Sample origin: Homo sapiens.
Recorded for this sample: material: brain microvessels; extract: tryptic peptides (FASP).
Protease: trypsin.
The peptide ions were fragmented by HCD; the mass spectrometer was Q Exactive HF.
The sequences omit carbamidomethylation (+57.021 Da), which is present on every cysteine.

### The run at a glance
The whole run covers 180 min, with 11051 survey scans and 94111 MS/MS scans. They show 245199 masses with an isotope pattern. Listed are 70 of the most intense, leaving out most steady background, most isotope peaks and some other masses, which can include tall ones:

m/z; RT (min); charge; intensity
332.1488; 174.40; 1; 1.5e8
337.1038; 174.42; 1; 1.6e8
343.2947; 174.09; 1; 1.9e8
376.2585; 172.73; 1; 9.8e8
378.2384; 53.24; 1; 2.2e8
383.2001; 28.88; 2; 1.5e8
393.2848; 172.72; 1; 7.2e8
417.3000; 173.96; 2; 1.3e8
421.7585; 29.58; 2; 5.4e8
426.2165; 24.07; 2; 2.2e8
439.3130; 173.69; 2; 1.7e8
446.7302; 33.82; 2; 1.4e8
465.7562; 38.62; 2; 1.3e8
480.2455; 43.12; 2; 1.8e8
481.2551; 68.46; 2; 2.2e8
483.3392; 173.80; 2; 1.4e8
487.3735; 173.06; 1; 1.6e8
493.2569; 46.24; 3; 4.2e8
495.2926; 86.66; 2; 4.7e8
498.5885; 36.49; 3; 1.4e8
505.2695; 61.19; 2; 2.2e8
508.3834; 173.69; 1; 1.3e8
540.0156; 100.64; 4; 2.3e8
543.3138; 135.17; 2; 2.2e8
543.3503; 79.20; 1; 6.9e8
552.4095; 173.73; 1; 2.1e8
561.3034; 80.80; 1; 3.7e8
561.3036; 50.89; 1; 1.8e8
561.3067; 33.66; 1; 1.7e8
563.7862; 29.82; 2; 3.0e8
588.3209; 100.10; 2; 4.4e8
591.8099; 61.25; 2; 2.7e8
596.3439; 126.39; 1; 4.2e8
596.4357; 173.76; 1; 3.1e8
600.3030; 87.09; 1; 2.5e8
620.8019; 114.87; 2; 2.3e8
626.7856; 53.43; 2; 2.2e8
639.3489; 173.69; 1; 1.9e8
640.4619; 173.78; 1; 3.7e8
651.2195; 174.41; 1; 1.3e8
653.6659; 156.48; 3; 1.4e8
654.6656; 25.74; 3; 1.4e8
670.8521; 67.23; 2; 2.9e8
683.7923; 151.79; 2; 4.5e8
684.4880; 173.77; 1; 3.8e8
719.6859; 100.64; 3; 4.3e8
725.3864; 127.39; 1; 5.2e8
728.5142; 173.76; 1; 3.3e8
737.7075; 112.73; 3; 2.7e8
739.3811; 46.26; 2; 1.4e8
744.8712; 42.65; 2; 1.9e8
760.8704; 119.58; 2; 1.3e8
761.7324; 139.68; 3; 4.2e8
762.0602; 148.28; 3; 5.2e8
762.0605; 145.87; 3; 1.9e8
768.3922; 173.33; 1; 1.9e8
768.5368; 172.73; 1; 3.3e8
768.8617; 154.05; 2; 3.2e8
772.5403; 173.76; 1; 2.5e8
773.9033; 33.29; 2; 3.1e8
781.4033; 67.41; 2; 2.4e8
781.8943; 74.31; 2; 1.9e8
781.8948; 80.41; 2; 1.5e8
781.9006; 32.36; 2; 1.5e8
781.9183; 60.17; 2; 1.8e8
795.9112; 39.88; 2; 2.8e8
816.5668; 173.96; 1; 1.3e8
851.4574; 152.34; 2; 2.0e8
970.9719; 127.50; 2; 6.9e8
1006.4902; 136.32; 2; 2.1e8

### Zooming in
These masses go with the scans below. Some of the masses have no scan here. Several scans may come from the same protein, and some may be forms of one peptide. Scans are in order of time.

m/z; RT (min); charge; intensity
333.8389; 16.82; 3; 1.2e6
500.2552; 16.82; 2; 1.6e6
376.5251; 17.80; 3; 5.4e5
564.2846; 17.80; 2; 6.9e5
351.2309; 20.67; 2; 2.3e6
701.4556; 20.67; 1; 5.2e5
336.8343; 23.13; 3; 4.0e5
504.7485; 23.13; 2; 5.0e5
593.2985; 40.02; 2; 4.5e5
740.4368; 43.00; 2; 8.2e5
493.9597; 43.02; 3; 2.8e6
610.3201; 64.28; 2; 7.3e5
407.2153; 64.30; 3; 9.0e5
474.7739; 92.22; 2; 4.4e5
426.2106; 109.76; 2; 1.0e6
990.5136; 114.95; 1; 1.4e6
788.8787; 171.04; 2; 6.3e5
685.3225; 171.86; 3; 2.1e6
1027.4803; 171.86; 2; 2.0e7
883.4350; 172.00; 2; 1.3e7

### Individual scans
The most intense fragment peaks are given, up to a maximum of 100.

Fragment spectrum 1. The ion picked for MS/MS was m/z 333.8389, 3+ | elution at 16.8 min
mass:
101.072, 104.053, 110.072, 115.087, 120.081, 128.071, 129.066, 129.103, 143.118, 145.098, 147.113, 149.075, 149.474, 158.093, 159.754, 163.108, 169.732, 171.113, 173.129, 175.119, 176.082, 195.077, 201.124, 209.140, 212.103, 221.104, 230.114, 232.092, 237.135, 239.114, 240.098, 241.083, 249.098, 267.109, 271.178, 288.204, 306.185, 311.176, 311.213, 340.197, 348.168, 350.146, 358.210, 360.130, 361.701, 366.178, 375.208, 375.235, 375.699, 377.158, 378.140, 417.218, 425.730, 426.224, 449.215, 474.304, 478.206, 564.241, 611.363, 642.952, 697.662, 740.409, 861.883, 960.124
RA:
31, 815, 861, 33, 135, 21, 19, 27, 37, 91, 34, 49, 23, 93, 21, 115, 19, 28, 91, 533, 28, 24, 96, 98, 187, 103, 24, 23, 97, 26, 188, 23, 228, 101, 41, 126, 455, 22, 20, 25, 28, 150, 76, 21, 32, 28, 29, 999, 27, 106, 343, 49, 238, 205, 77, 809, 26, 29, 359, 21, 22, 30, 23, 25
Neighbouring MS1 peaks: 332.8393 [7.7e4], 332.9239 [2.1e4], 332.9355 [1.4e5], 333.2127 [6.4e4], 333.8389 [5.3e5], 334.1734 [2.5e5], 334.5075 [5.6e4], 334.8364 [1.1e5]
Best match: MQEHVSLR (secure)
Labelled peaks: 101.072 Imm-Q; 104.053 Imm-M; 110.072 Imm-H; 158.093 y1-17; 173.129 internal SL-28; 175.119 y1; 201.124 internal SL; 209.140 internal HV-28; 237.135 internal HV; 239.114 internal EH-28; 249.098 internal EH-18; 267.109 internal EH; 271.178 y2-17; 288.204 y2; 306.185 y5^2; 348.168 internal EHV-18; 358.210 y3-17; 361.701 y6-18^2; 366.178 internal EHV; 375.235 y3; 425.730 y7-18^2; 426.224 y7-17^2; 474.304 y4; 611.363 y5; 740.409 y6

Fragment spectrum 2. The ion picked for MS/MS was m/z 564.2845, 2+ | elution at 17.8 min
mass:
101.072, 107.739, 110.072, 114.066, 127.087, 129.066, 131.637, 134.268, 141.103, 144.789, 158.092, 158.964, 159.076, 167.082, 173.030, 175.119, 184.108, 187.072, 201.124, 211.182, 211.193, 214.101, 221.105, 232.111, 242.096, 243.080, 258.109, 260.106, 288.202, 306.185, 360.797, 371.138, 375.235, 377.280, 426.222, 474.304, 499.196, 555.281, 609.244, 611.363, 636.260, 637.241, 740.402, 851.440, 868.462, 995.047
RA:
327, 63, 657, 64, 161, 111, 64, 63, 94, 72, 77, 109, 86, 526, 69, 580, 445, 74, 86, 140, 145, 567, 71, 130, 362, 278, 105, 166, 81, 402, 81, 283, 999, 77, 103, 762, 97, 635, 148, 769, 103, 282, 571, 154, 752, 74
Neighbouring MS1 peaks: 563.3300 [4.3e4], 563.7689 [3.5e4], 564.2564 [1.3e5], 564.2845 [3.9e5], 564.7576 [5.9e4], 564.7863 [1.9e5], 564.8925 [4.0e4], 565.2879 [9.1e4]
Compared with scan 1, this peptide measures about 128.06 Da heavier. Recurring here: scan 1's y1, y2, y3, y4, y5, y5^2 and y6.
Best match: QMQEHVSLR (secure)
Labelled peaks: 101.072 a1; 110.072 Imm-H; 158.092 y1-17; 175.119 y1; 201.124 internal SL; 232.111 a2; 242.096 b2-18; 243.080 b2-17; 258.109 internal QE; 260.106 b2; 288.202 y2; 306.185 y5^2; 371.138 b3-17; 375.235 y3; 426.222 y7-17^2; 474.304 y4; 499.196 b4-18; 555.281 prec-18^2; 611.363 y5; 636.260 b5-18; 637.241 b5-17; 740.402 y6; 851.440 y7-17; 868.462 y7

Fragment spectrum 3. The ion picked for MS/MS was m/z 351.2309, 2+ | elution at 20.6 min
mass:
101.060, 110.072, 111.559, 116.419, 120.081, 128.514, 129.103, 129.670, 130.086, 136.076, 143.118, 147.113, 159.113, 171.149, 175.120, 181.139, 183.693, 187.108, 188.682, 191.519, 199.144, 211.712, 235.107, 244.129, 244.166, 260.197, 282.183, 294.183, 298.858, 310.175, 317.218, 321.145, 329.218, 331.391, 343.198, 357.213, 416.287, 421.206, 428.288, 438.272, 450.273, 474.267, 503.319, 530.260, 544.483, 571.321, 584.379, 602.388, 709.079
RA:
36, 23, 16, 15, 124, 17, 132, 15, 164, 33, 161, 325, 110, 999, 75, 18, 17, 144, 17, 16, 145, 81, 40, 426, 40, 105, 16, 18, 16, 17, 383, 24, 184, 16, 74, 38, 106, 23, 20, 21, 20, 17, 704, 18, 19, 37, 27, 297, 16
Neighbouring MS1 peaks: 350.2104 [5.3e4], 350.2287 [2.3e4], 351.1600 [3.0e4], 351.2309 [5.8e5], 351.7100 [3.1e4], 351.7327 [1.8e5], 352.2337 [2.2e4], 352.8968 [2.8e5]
Best match: VVSVGIK (secure)
Labelled peaks: 129.103 y1-18; 130.086 y1-17; 147.113 y1; 159.113 internal VS-28; 171.149 a2; 187.108 internal VS; 199.144 b2; 244.129 internal SVG; 260.197 y2; 317.218 y3; 343.198 internal VSVG; 357.213 internal SVGI; 416.287 y4; 503.319 y5; 584.379 y6-18; 602.388 y6

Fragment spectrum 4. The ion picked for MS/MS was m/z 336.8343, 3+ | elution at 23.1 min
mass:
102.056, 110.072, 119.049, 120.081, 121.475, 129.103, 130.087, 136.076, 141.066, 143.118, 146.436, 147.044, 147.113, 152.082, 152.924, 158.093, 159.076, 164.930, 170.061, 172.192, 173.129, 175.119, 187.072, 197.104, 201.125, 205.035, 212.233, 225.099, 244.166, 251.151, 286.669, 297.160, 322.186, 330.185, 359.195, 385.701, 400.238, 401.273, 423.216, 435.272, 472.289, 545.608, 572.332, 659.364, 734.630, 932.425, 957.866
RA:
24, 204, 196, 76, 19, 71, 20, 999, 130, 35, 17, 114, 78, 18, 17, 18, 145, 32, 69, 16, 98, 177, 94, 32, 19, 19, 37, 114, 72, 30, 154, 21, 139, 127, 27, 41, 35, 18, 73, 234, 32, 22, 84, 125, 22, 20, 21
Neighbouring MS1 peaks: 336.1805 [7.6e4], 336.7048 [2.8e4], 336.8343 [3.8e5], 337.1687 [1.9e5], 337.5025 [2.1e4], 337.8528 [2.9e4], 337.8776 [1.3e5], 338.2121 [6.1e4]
Best match: YGESHLFR (secure)
Labelled peaks: 102.056 Imm-E; 110.072 Imm-H; 120.081 Imm-F; 136.076 Imm-Y; 158.093 y1-17; 159.076 internal GE-28; 175.119 y1; 187.072 internal GE; 197.104 internal SH-28; 225.099 internal SH; 251.151 internal HL; 286.669 y4^2; 322.186 y2; 330.185 y5^2; 385.701 y6-18^2; 423.216 y7^2; 435.272 y3; 572.332 y4; 659.364 y5

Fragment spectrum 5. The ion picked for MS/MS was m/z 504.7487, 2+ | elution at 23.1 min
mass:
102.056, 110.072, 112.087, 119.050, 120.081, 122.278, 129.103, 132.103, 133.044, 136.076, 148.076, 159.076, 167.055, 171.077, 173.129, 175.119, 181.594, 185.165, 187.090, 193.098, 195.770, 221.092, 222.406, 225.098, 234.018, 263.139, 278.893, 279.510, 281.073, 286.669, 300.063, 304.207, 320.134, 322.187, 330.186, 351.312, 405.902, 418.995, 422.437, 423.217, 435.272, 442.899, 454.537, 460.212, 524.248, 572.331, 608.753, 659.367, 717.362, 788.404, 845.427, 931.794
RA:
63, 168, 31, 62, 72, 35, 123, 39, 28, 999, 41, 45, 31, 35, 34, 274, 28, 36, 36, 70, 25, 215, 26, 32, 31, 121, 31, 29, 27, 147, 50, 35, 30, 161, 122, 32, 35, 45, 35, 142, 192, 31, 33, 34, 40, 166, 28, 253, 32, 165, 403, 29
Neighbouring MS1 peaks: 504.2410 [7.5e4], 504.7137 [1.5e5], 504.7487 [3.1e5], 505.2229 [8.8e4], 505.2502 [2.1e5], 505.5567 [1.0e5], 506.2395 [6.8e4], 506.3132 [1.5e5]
The same neutral mass as scan 4, in a different charge state and at about the same time. Recurring here: scan 4's y1, y2, y3, y4, y4^2, y5, y5^2 and y7^2.
Best match: YGESHLFR (secure)
Labelled peaks: 102.056 Imm-E; 110.072 Imm-H; 112.087 Imm-R-17; 120.081 Imm-F; 136.076 Imm-Y; 175.119 y1; 193.098 a2; 221.092 b2; 225.098 internal SH; 286.669 y4^2; 322.187 y2; 330.186 y5^2; 423.217 y7^2; 435.272 y3; 572.331 y4; 659.367 y5; 788.404 y6; 845.427 y7

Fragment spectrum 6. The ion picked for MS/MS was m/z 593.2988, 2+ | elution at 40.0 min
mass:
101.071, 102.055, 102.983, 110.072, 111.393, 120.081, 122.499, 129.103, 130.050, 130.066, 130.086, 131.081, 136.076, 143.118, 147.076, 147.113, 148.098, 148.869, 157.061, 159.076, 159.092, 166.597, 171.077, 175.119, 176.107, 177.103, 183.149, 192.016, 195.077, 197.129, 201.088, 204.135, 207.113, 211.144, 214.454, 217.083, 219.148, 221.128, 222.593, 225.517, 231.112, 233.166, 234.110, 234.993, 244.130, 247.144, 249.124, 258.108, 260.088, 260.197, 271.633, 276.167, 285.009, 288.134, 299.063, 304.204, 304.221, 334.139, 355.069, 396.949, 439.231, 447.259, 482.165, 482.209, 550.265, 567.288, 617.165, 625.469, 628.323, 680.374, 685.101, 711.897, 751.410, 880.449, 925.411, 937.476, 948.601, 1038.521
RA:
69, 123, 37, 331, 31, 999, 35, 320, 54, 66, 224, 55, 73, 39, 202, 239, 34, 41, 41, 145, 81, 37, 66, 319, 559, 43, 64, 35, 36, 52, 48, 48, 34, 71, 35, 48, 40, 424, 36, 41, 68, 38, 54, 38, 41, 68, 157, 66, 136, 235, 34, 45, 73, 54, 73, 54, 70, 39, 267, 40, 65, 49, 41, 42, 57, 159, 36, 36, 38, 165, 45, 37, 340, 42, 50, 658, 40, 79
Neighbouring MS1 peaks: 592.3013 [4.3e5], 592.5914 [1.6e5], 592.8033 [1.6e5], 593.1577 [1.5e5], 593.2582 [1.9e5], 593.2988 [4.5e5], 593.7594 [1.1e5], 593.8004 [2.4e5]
Best match: FTGEALQYTR (secure)
Labelled peaks: 101.071 Imm-Q; 102.055 Imm-E; 120.081 Imm-F; 131.081 internal TG-28; 136.076 Imm-Y; 159.076 internal TG; 175.119 y1; 201.088 internal EA; 221.128 a2; 231.112 b2-18; 249.124 b2; 258.108 internal GEA; 276.167 y2; 288.134 b3-18; 439.231 y3; 550.265 y4-17; 567.288 y4; 680.374 y5; 751.410 y6; 880.449 y7; 937.476 y8; 1038.521 y9

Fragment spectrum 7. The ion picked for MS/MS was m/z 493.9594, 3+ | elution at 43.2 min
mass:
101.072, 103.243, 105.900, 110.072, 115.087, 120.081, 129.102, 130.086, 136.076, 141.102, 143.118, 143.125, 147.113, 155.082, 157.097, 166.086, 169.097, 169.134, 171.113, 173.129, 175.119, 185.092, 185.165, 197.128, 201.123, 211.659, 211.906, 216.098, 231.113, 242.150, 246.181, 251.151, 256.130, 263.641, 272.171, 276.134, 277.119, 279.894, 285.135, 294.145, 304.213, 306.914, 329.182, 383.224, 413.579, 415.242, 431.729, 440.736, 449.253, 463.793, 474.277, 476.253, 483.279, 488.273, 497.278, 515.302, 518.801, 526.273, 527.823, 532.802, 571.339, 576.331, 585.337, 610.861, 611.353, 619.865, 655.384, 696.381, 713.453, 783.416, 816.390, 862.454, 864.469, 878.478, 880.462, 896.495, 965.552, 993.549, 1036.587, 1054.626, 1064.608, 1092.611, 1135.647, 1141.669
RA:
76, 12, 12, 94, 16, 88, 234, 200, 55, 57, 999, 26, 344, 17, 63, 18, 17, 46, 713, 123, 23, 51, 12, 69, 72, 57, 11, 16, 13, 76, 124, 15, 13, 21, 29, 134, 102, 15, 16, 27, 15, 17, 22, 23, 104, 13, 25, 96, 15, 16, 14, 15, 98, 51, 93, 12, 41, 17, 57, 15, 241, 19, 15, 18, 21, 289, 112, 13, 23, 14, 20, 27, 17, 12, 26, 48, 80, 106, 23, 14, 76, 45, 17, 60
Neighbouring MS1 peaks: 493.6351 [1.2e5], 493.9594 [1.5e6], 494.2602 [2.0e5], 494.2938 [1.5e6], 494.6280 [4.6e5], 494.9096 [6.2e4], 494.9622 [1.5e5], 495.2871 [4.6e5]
Best match: GLAPSQGRPGLSLVK (secure)
Labelled peaks: 101.072 Imm-Q; 129.102 y1-18; 130.086 y1-17; 141.102 internal AP-28; 143.118 a2; 147.113 y1; 155.082 internal PG; 157.097 internal PS-28; 169.097 internal AP; 171.113 b2; 173.129 internal LS-28; 185.092 internal PS; 201.123 internal LS; 216.098 internal SQ; 242.150 b3; 246.181 y2; 256.130 internal APS; 413.579 y12^3; 463.793 y9^2; 526.273 internal PSQGR; 527.823 y10^2; 571.339 y11^2; 610.861 y12-18^2; 611.353 y12-17^2; 619.865 y12^2; 655.384 y13^2; 713.453 y7; 864.469 b9; 1141.669 y11

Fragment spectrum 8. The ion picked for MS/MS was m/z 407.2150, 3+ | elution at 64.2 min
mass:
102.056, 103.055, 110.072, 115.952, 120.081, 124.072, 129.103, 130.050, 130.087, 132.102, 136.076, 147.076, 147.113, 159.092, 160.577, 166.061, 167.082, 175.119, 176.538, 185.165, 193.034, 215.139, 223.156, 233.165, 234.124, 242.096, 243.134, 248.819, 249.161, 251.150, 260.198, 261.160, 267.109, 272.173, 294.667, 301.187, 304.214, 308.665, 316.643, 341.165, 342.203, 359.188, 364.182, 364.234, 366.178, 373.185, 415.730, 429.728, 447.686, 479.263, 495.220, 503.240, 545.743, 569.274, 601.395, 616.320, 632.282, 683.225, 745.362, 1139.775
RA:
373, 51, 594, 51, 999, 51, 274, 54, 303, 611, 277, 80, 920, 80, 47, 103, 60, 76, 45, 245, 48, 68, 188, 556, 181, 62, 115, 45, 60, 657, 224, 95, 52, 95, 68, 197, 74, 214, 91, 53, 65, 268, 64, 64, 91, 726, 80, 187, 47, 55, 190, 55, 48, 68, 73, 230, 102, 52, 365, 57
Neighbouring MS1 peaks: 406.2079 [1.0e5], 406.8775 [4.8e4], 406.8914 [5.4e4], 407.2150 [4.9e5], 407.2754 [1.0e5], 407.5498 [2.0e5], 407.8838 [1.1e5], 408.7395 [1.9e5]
Best match: LHIDHEIETL (secure)
Labelled peaks: 102.056 Imm-E; 110.072 Imm-H; 132.102 y1; 215.139 y2-18; 223.156 a2; 251.150 b2; 308.665 b5^2; 364.182 b6-18^2; 364.234 b3; 366.178 internal HID; 373.185 b6^2; 429.728 b7^2; 479.263 b4; 495.220 internal IDHE; 503.240 internal HIDH; 616.320 b5; 745.362 b6

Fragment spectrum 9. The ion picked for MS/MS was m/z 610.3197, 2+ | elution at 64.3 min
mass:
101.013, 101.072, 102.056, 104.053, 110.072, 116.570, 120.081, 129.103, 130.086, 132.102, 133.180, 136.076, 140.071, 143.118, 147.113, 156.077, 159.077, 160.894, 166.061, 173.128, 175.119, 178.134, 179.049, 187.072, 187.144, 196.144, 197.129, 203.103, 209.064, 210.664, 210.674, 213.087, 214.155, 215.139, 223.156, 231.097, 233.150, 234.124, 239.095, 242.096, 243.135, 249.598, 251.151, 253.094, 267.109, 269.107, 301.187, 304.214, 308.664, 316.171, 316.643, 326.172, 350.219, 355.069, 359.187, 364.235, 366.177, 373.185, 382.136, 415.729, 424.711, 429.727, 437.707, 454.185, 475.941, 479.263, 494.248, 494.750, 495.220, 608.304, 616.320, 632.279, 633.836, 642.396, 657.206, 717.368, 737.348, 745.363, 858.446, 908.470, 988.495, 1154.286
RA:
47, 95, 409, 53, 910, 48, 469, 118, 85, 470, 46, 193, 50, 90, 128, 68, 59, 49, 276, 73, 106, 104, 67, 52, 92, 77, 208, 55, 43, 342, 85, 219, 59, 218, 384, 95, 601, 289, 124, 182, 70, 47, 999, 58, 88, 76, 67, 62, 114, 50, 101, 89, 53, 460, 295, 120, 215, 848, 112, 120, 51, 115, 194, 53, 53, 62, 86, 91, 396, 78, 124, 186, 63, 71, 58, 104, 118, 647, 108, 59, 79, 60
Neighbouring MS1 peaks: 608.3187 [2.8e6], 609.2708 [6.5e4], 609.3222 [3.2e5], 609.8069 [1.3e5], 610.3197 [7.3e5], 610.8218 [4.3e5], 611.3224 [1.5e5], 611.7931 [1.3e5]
The same neutral mass as scan 8, in a different charge state and at about the same time. Recurring here: that scan's b3, b4, b5, b5^2, b6, b6^2, b7^2 and y1.
Best match: LHIDHEIETL (secure)
Labelled peaks: 102.056 Imm-E; 110.072 Imm-H; 132.102 y1; 203.103 internal ET-28; 213.087 internal ET-18; 215.139 y2-18; 223.156 a2; 231.097 internal ET; 233.150 y2; 243.135 internal EI; 251.151 b2; 253.094 internal DH; 267.109 internal HE; 308.664 b5^2; 364.235 b3; 366.177 internal HID; 373.185 b6^2; 382.136 internal DHE; 429.727 b7^2; 479.263 b4; 494.248 b8^2; 494.750 b8^2 13C; 495.220 internal IDHE; 616.320 b5; 717.368 a6; 745.363 b6; 858.446 b7

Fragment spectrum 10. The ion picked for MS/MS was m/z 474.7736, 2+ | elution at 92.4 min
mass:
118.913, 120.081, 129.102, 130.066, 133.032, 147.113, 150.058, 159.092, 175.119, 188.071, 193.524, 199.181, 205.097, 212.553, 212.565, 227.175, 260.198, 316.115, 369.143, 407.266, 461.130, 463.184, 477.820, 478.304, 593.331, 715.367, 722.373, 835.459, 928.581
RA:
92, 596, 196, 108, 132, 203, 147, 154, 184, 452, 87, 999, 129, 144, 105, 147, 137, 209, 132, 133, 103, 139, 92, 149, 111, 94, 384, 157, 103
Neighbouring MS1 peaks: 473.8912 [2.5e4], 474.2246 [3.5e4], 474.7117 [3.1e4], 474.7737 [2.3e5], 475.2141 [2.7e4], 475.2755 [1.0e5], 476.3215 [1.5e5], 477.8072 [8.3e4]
Best match: LLEDAFLK (secure)
Labelled peaks: 120.081 Imm-F; 129.102 y1-18; 147.113 y1; 199.181 a2; 227.175 b2; 260.198 y2; 316.115 internal EDA; 407.266 y3; 463.184 internal EDAF; 478.304 y4; 593.331 y5; 722.373 y6; 835.459 y7

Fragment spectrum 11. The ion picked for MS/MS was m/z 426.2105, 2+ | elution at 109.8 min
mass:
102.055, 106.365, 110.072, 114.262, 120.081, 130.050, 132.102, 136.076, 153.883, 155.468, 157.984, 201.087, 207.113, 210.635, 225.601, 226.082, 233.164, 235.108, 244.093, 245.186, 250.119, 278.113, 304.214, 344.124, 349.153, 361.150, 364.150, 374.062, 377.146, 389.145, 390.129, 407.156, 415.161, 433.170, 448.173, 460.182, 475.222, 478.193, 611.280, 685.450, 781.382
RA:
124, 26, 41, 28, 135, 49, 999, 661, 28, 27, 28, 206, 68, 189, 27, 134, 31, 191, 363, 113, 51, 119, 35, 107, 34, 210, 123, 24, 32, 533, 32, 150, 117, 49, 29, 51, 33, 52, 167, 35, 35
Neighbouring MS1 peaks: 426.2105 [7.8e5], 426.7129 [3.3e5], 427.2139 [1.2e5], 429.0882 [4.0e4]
Best match: ENYAELL (secure)
Labelled peaks: 102.055 a1; 132.102 y1; 136.076 Imm-Y; 201.087 internal AE; 207.113 internal YA-28; 226.082 b2-18; 235.108 internal YA; 244.093 b2; 245.186 y2; 250.119 internal NY-28; 278.113 internal NY; 349.153 internal NYA; 364.150 internal YAE; 389.145 b3-18; 390.129 b3-17; 407.156 b3; 460.182 b4-18; 478.193 b4

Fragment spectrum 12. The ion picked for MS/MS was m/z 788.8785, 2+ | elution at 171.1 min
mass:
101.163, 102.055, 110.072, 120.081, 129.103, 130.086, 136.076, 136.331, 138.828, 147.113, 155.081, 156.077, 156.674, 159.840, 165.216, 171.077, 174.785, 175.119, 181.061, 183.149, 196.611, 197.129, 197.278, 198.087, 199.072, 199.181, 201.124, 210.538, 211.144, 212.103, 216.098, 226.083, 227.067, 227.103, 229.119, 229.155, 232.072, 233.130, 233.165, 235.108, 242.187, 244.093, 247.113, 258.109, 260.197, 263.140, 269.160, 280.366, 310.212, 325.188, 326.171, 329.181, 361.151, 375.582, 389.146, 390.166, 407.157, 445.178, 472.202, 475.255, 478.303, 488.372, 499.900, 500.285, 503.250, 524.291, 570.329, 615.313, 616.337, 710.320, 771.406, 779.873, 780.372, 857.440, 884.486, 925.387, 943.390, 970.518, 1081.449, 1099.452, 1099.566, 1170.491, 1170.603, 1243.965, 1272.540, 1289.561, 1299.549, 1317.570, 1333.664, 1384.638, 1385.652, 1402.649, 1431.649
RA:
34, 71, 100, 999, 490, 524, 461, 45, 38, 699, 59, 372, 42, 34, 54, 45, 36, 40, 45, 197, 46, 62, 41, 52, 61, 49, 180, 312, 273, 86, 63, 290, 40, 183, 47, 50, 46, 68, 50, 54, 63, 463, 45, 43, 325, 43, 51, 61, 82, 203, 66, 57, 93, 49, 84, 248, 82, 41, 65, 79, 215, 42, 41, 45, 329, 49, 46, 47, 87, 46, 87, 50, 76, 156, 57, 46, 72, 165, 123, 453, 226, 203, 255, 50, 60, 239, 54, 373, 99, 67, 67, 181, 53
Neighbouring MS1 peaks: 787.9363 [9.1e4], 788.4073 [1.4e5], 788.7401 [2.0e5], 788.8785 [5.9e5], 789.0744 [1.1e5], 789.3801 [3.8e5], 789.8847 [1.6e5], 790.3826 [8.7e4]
Compared with scan 10, the neutral mass is about 628.21 Da heavier. Recurring here: that scan's y1, y2 and y4.
Best match: ENYAELLEDAFLK, carrying a sodium ion in place of a proton (+21.982 Da) at an undetermined site (probable)
Labelled peaks: 102.055 a1; 120.081 Imm-F; 129.103 y1-18; 130.086 y1-17; 136.076 Imm-Y; 147.113 y1; 216.098 a2; 226.083 b2-18; 227.067 b2-17; 235.108 internal YA; 242.187 y2-18; 244.093 b2; 260.197 y2; 389.146 b3-18; 407.157 b3; 478.303 y4; 615.313 y5; 779.873 prec-18^2; 780.372 prec-17^2; 857.440 y7; 970.518 y8; 1081.449 b9-18; 1099.452 b9; 1099.566 y9; 1170.491 b10; 1170.603 y10; 1289.561 a11; 1299.549 b11-18; 1317.570 b11; 1333.664 y11

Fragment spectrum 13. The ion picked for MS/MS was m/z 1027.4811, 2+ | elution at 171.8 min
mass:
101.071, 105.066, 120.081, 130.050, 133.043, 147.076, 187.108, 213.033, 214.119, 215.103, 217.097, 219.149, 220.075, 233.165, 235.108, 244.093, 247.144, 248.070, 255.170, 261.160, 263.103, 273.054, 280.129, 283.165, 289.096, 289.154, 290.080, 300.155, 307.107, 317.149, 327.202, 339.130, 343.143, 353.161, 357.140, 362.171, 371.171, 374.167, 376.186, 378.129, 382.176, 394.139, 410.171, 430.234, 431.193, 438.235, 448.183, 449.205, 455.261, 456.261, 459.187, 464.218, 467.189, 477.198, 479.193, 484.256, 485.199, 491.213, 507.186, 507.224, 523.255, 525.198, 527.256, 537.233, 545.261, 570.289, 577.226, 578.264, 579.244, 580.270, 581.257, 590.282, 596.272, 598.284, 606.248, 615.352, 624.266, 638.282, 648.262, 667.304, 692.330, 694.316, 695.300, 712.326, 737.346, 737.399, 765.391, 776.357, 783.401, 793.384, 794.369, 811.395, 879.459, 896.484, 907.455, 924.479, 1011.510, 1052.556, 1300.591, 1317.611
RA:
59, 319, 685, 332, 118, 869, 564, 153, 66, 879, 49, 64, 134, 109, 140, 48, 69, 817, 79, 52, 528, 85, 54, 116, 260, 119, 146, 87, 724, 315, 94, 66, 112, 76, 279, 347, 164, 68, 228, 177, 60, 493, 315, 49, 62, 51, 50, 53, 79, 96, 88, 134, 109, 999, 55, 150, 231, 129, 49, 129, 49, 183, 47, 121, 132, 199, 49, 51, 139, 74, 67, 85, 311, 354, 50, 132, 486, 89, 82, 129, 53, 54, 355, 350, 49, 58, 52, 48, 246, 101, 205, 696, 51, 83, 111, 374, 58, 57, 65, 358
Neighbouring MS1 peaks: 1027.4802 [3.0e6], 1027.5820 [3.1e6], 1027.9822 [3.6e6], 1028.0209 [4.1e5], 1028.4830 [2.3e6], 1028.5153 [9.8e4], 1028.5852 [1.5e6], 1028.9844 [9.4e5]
Best match: DVFDFIPGSDQLNVISCQ (secure)
Labelled peaks: 101.071 Imm-Q; 120.081 Imm-F; 130.050 y1-17; 133.043 Imm-C(cam); 147.076 y1; 187.108 a2; 215.103 b2; 289.096 y2-18; 290.080 y2-17; 307.107 y2; 327.202 internal LNV; 357.140 internal PGSD; 362.171 b3; 376.186 internal DFI; 394.139 y3; 410.171 internal FDF; 449.205 a4; 455.261 internal QLNV; 459.187 b4-18; 477.198 b4; 485.199 internal PGSDQ; 507.224 y4; 523.255 internal FDFI; 596.272 a5; 598.284 internal PGSDQL; 624.266 b5; 737.346 b6; 1300.591 y12-17; 1317.611 y12

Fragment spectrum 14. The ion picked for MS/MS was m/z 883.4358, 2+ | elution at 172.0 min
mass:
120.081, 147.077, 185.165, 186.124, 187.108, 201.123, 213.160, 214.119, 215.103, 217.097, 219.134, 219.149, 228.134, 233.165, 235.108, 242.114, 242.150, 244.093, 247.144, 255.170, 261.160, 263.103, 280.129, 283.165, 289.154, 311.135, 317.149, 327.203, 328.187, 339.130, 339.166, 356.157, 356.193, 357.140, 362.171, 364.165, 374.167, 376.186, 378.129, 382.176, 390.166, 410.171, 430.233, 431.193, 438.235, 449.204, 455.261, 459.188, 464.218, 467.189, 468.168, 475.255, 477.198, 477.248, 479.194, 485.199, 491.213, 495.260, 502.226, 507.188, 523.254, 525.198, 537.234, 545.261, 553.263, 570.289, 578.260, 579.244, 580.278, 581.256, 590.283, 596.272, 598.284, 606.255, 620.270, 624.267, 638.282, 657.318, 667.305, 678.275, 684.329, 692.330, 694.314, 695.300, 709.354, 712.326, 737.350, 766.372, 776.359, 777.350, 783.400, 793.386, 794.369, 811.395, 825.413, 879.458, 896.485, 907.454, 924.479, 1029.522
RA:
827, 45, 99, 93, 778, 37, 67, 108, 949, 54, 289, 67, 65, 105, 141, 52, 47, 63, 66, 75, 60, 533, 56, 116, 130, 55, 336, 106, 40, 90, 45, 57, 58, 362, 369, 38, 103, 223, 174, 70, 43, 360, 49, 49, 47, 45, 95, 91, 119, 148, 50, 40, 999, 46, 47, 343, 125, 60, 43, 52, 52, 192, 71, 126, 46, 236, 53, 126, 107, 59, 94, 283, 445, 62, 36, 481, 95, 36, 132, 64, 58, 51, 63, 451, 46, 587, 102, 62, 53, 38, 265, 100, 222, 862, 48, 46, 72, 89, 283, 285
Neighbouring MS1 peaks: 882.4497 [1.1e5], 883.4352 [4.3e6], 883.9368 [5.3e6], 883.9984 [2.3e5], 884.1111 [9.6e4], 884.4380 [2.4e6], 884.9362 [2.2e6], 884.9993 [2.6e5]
Compared with scan 13, this peptide measures about 288.09 Da lighter. Recurring here: that scan's b2, b3, b4, b5 and b6. Moved by the same mass: scan 13's y4 to 219.134 (y2 here), y12 to 1029.522 (y10 here).
Best match: DVFDFIPGSDQLNVIS (uncertain)
Labelled peaks: 120.081 Imm-F; 187.108 a2; 201.123 y2-18; 215.103 b2; 219.134 y2; 242.114 internal PGS; 327.203 internal LNV; 356.193 internal QLN; 357.140 internal PGSD; 362.171 b3; 376.186 internal DFI; 410.171 internal FDF; 449.204 a4; 455.261 internal QLNV; 459.188 b4-18; 477.198 b4; 485.199 internal PGSDQ; 523.254 internal FDFI; 596.272 a5; 598.284 internal PGSDQL; 606.255 b5-18; 624.267 b5; 709.354 a6; 737.350 b6; 1029.522 y10

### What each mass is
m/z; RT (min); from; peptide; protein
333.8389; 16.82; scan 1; MQEHVSLR; COL6A1
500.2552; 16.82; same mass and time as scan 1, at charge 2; MQEHVSLR; COL6A1
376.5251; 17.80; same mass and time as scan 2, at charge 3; QMQEHVSLR; COL6A1
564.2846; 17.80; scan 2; QMQEHVSLR; COL6A1
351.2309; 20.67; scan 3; VVSVGIK; COL6A1
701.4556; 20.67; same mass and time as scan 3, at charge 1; VVSVGIK; COL6A1
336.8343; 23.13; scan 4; YGESHLFR; COL6A1
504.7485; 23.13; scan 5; YGESHLFR; COL6A1
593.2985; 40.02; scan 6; FTGEALQYTR; COL6A1
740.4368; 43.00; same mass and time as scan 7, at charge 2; GLAPSQGRPGLSLVK; COL6A1
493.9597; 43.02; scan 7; GLAPSQGRPGLSLVK; COL6A1
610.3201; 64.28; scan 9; LHIDHEIETL; SULF2
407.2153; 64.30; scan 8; LHIDHEIETL; SULF2
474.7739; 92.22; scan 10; LLEDAFLK; COL6A1
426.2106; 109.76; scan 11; ENYAELL; COL6A1
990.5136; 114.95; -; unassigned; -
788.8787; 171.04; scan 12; ENYAELLEDAFLK, carrying a sodium ion in place of a proton (+21.982 Da) at an undetermined site; COL6A1
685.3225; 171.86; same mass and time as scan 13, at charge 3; DVFDFIPGSDQLNVISCQ; COL6A1
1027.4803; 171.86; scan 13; DVFDFIPGSDQLNVISCQ; COL6A1
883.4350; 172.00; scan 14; DVFDFIPGSDQLNVIS (uncertain); COL6A1, if the peptide is right

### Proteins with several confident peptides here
- Scans 1, 2, 3, 4, 5, 6, 7, 10, 11, 12 and 13: 10 peptides of Collagen alpha-1(VI) chain (COL6A1, P12109). These scans cover residues 669-677, 702-711, 751-803 and 998-1005 of its 1028 residues. Scan 14 may belong here too.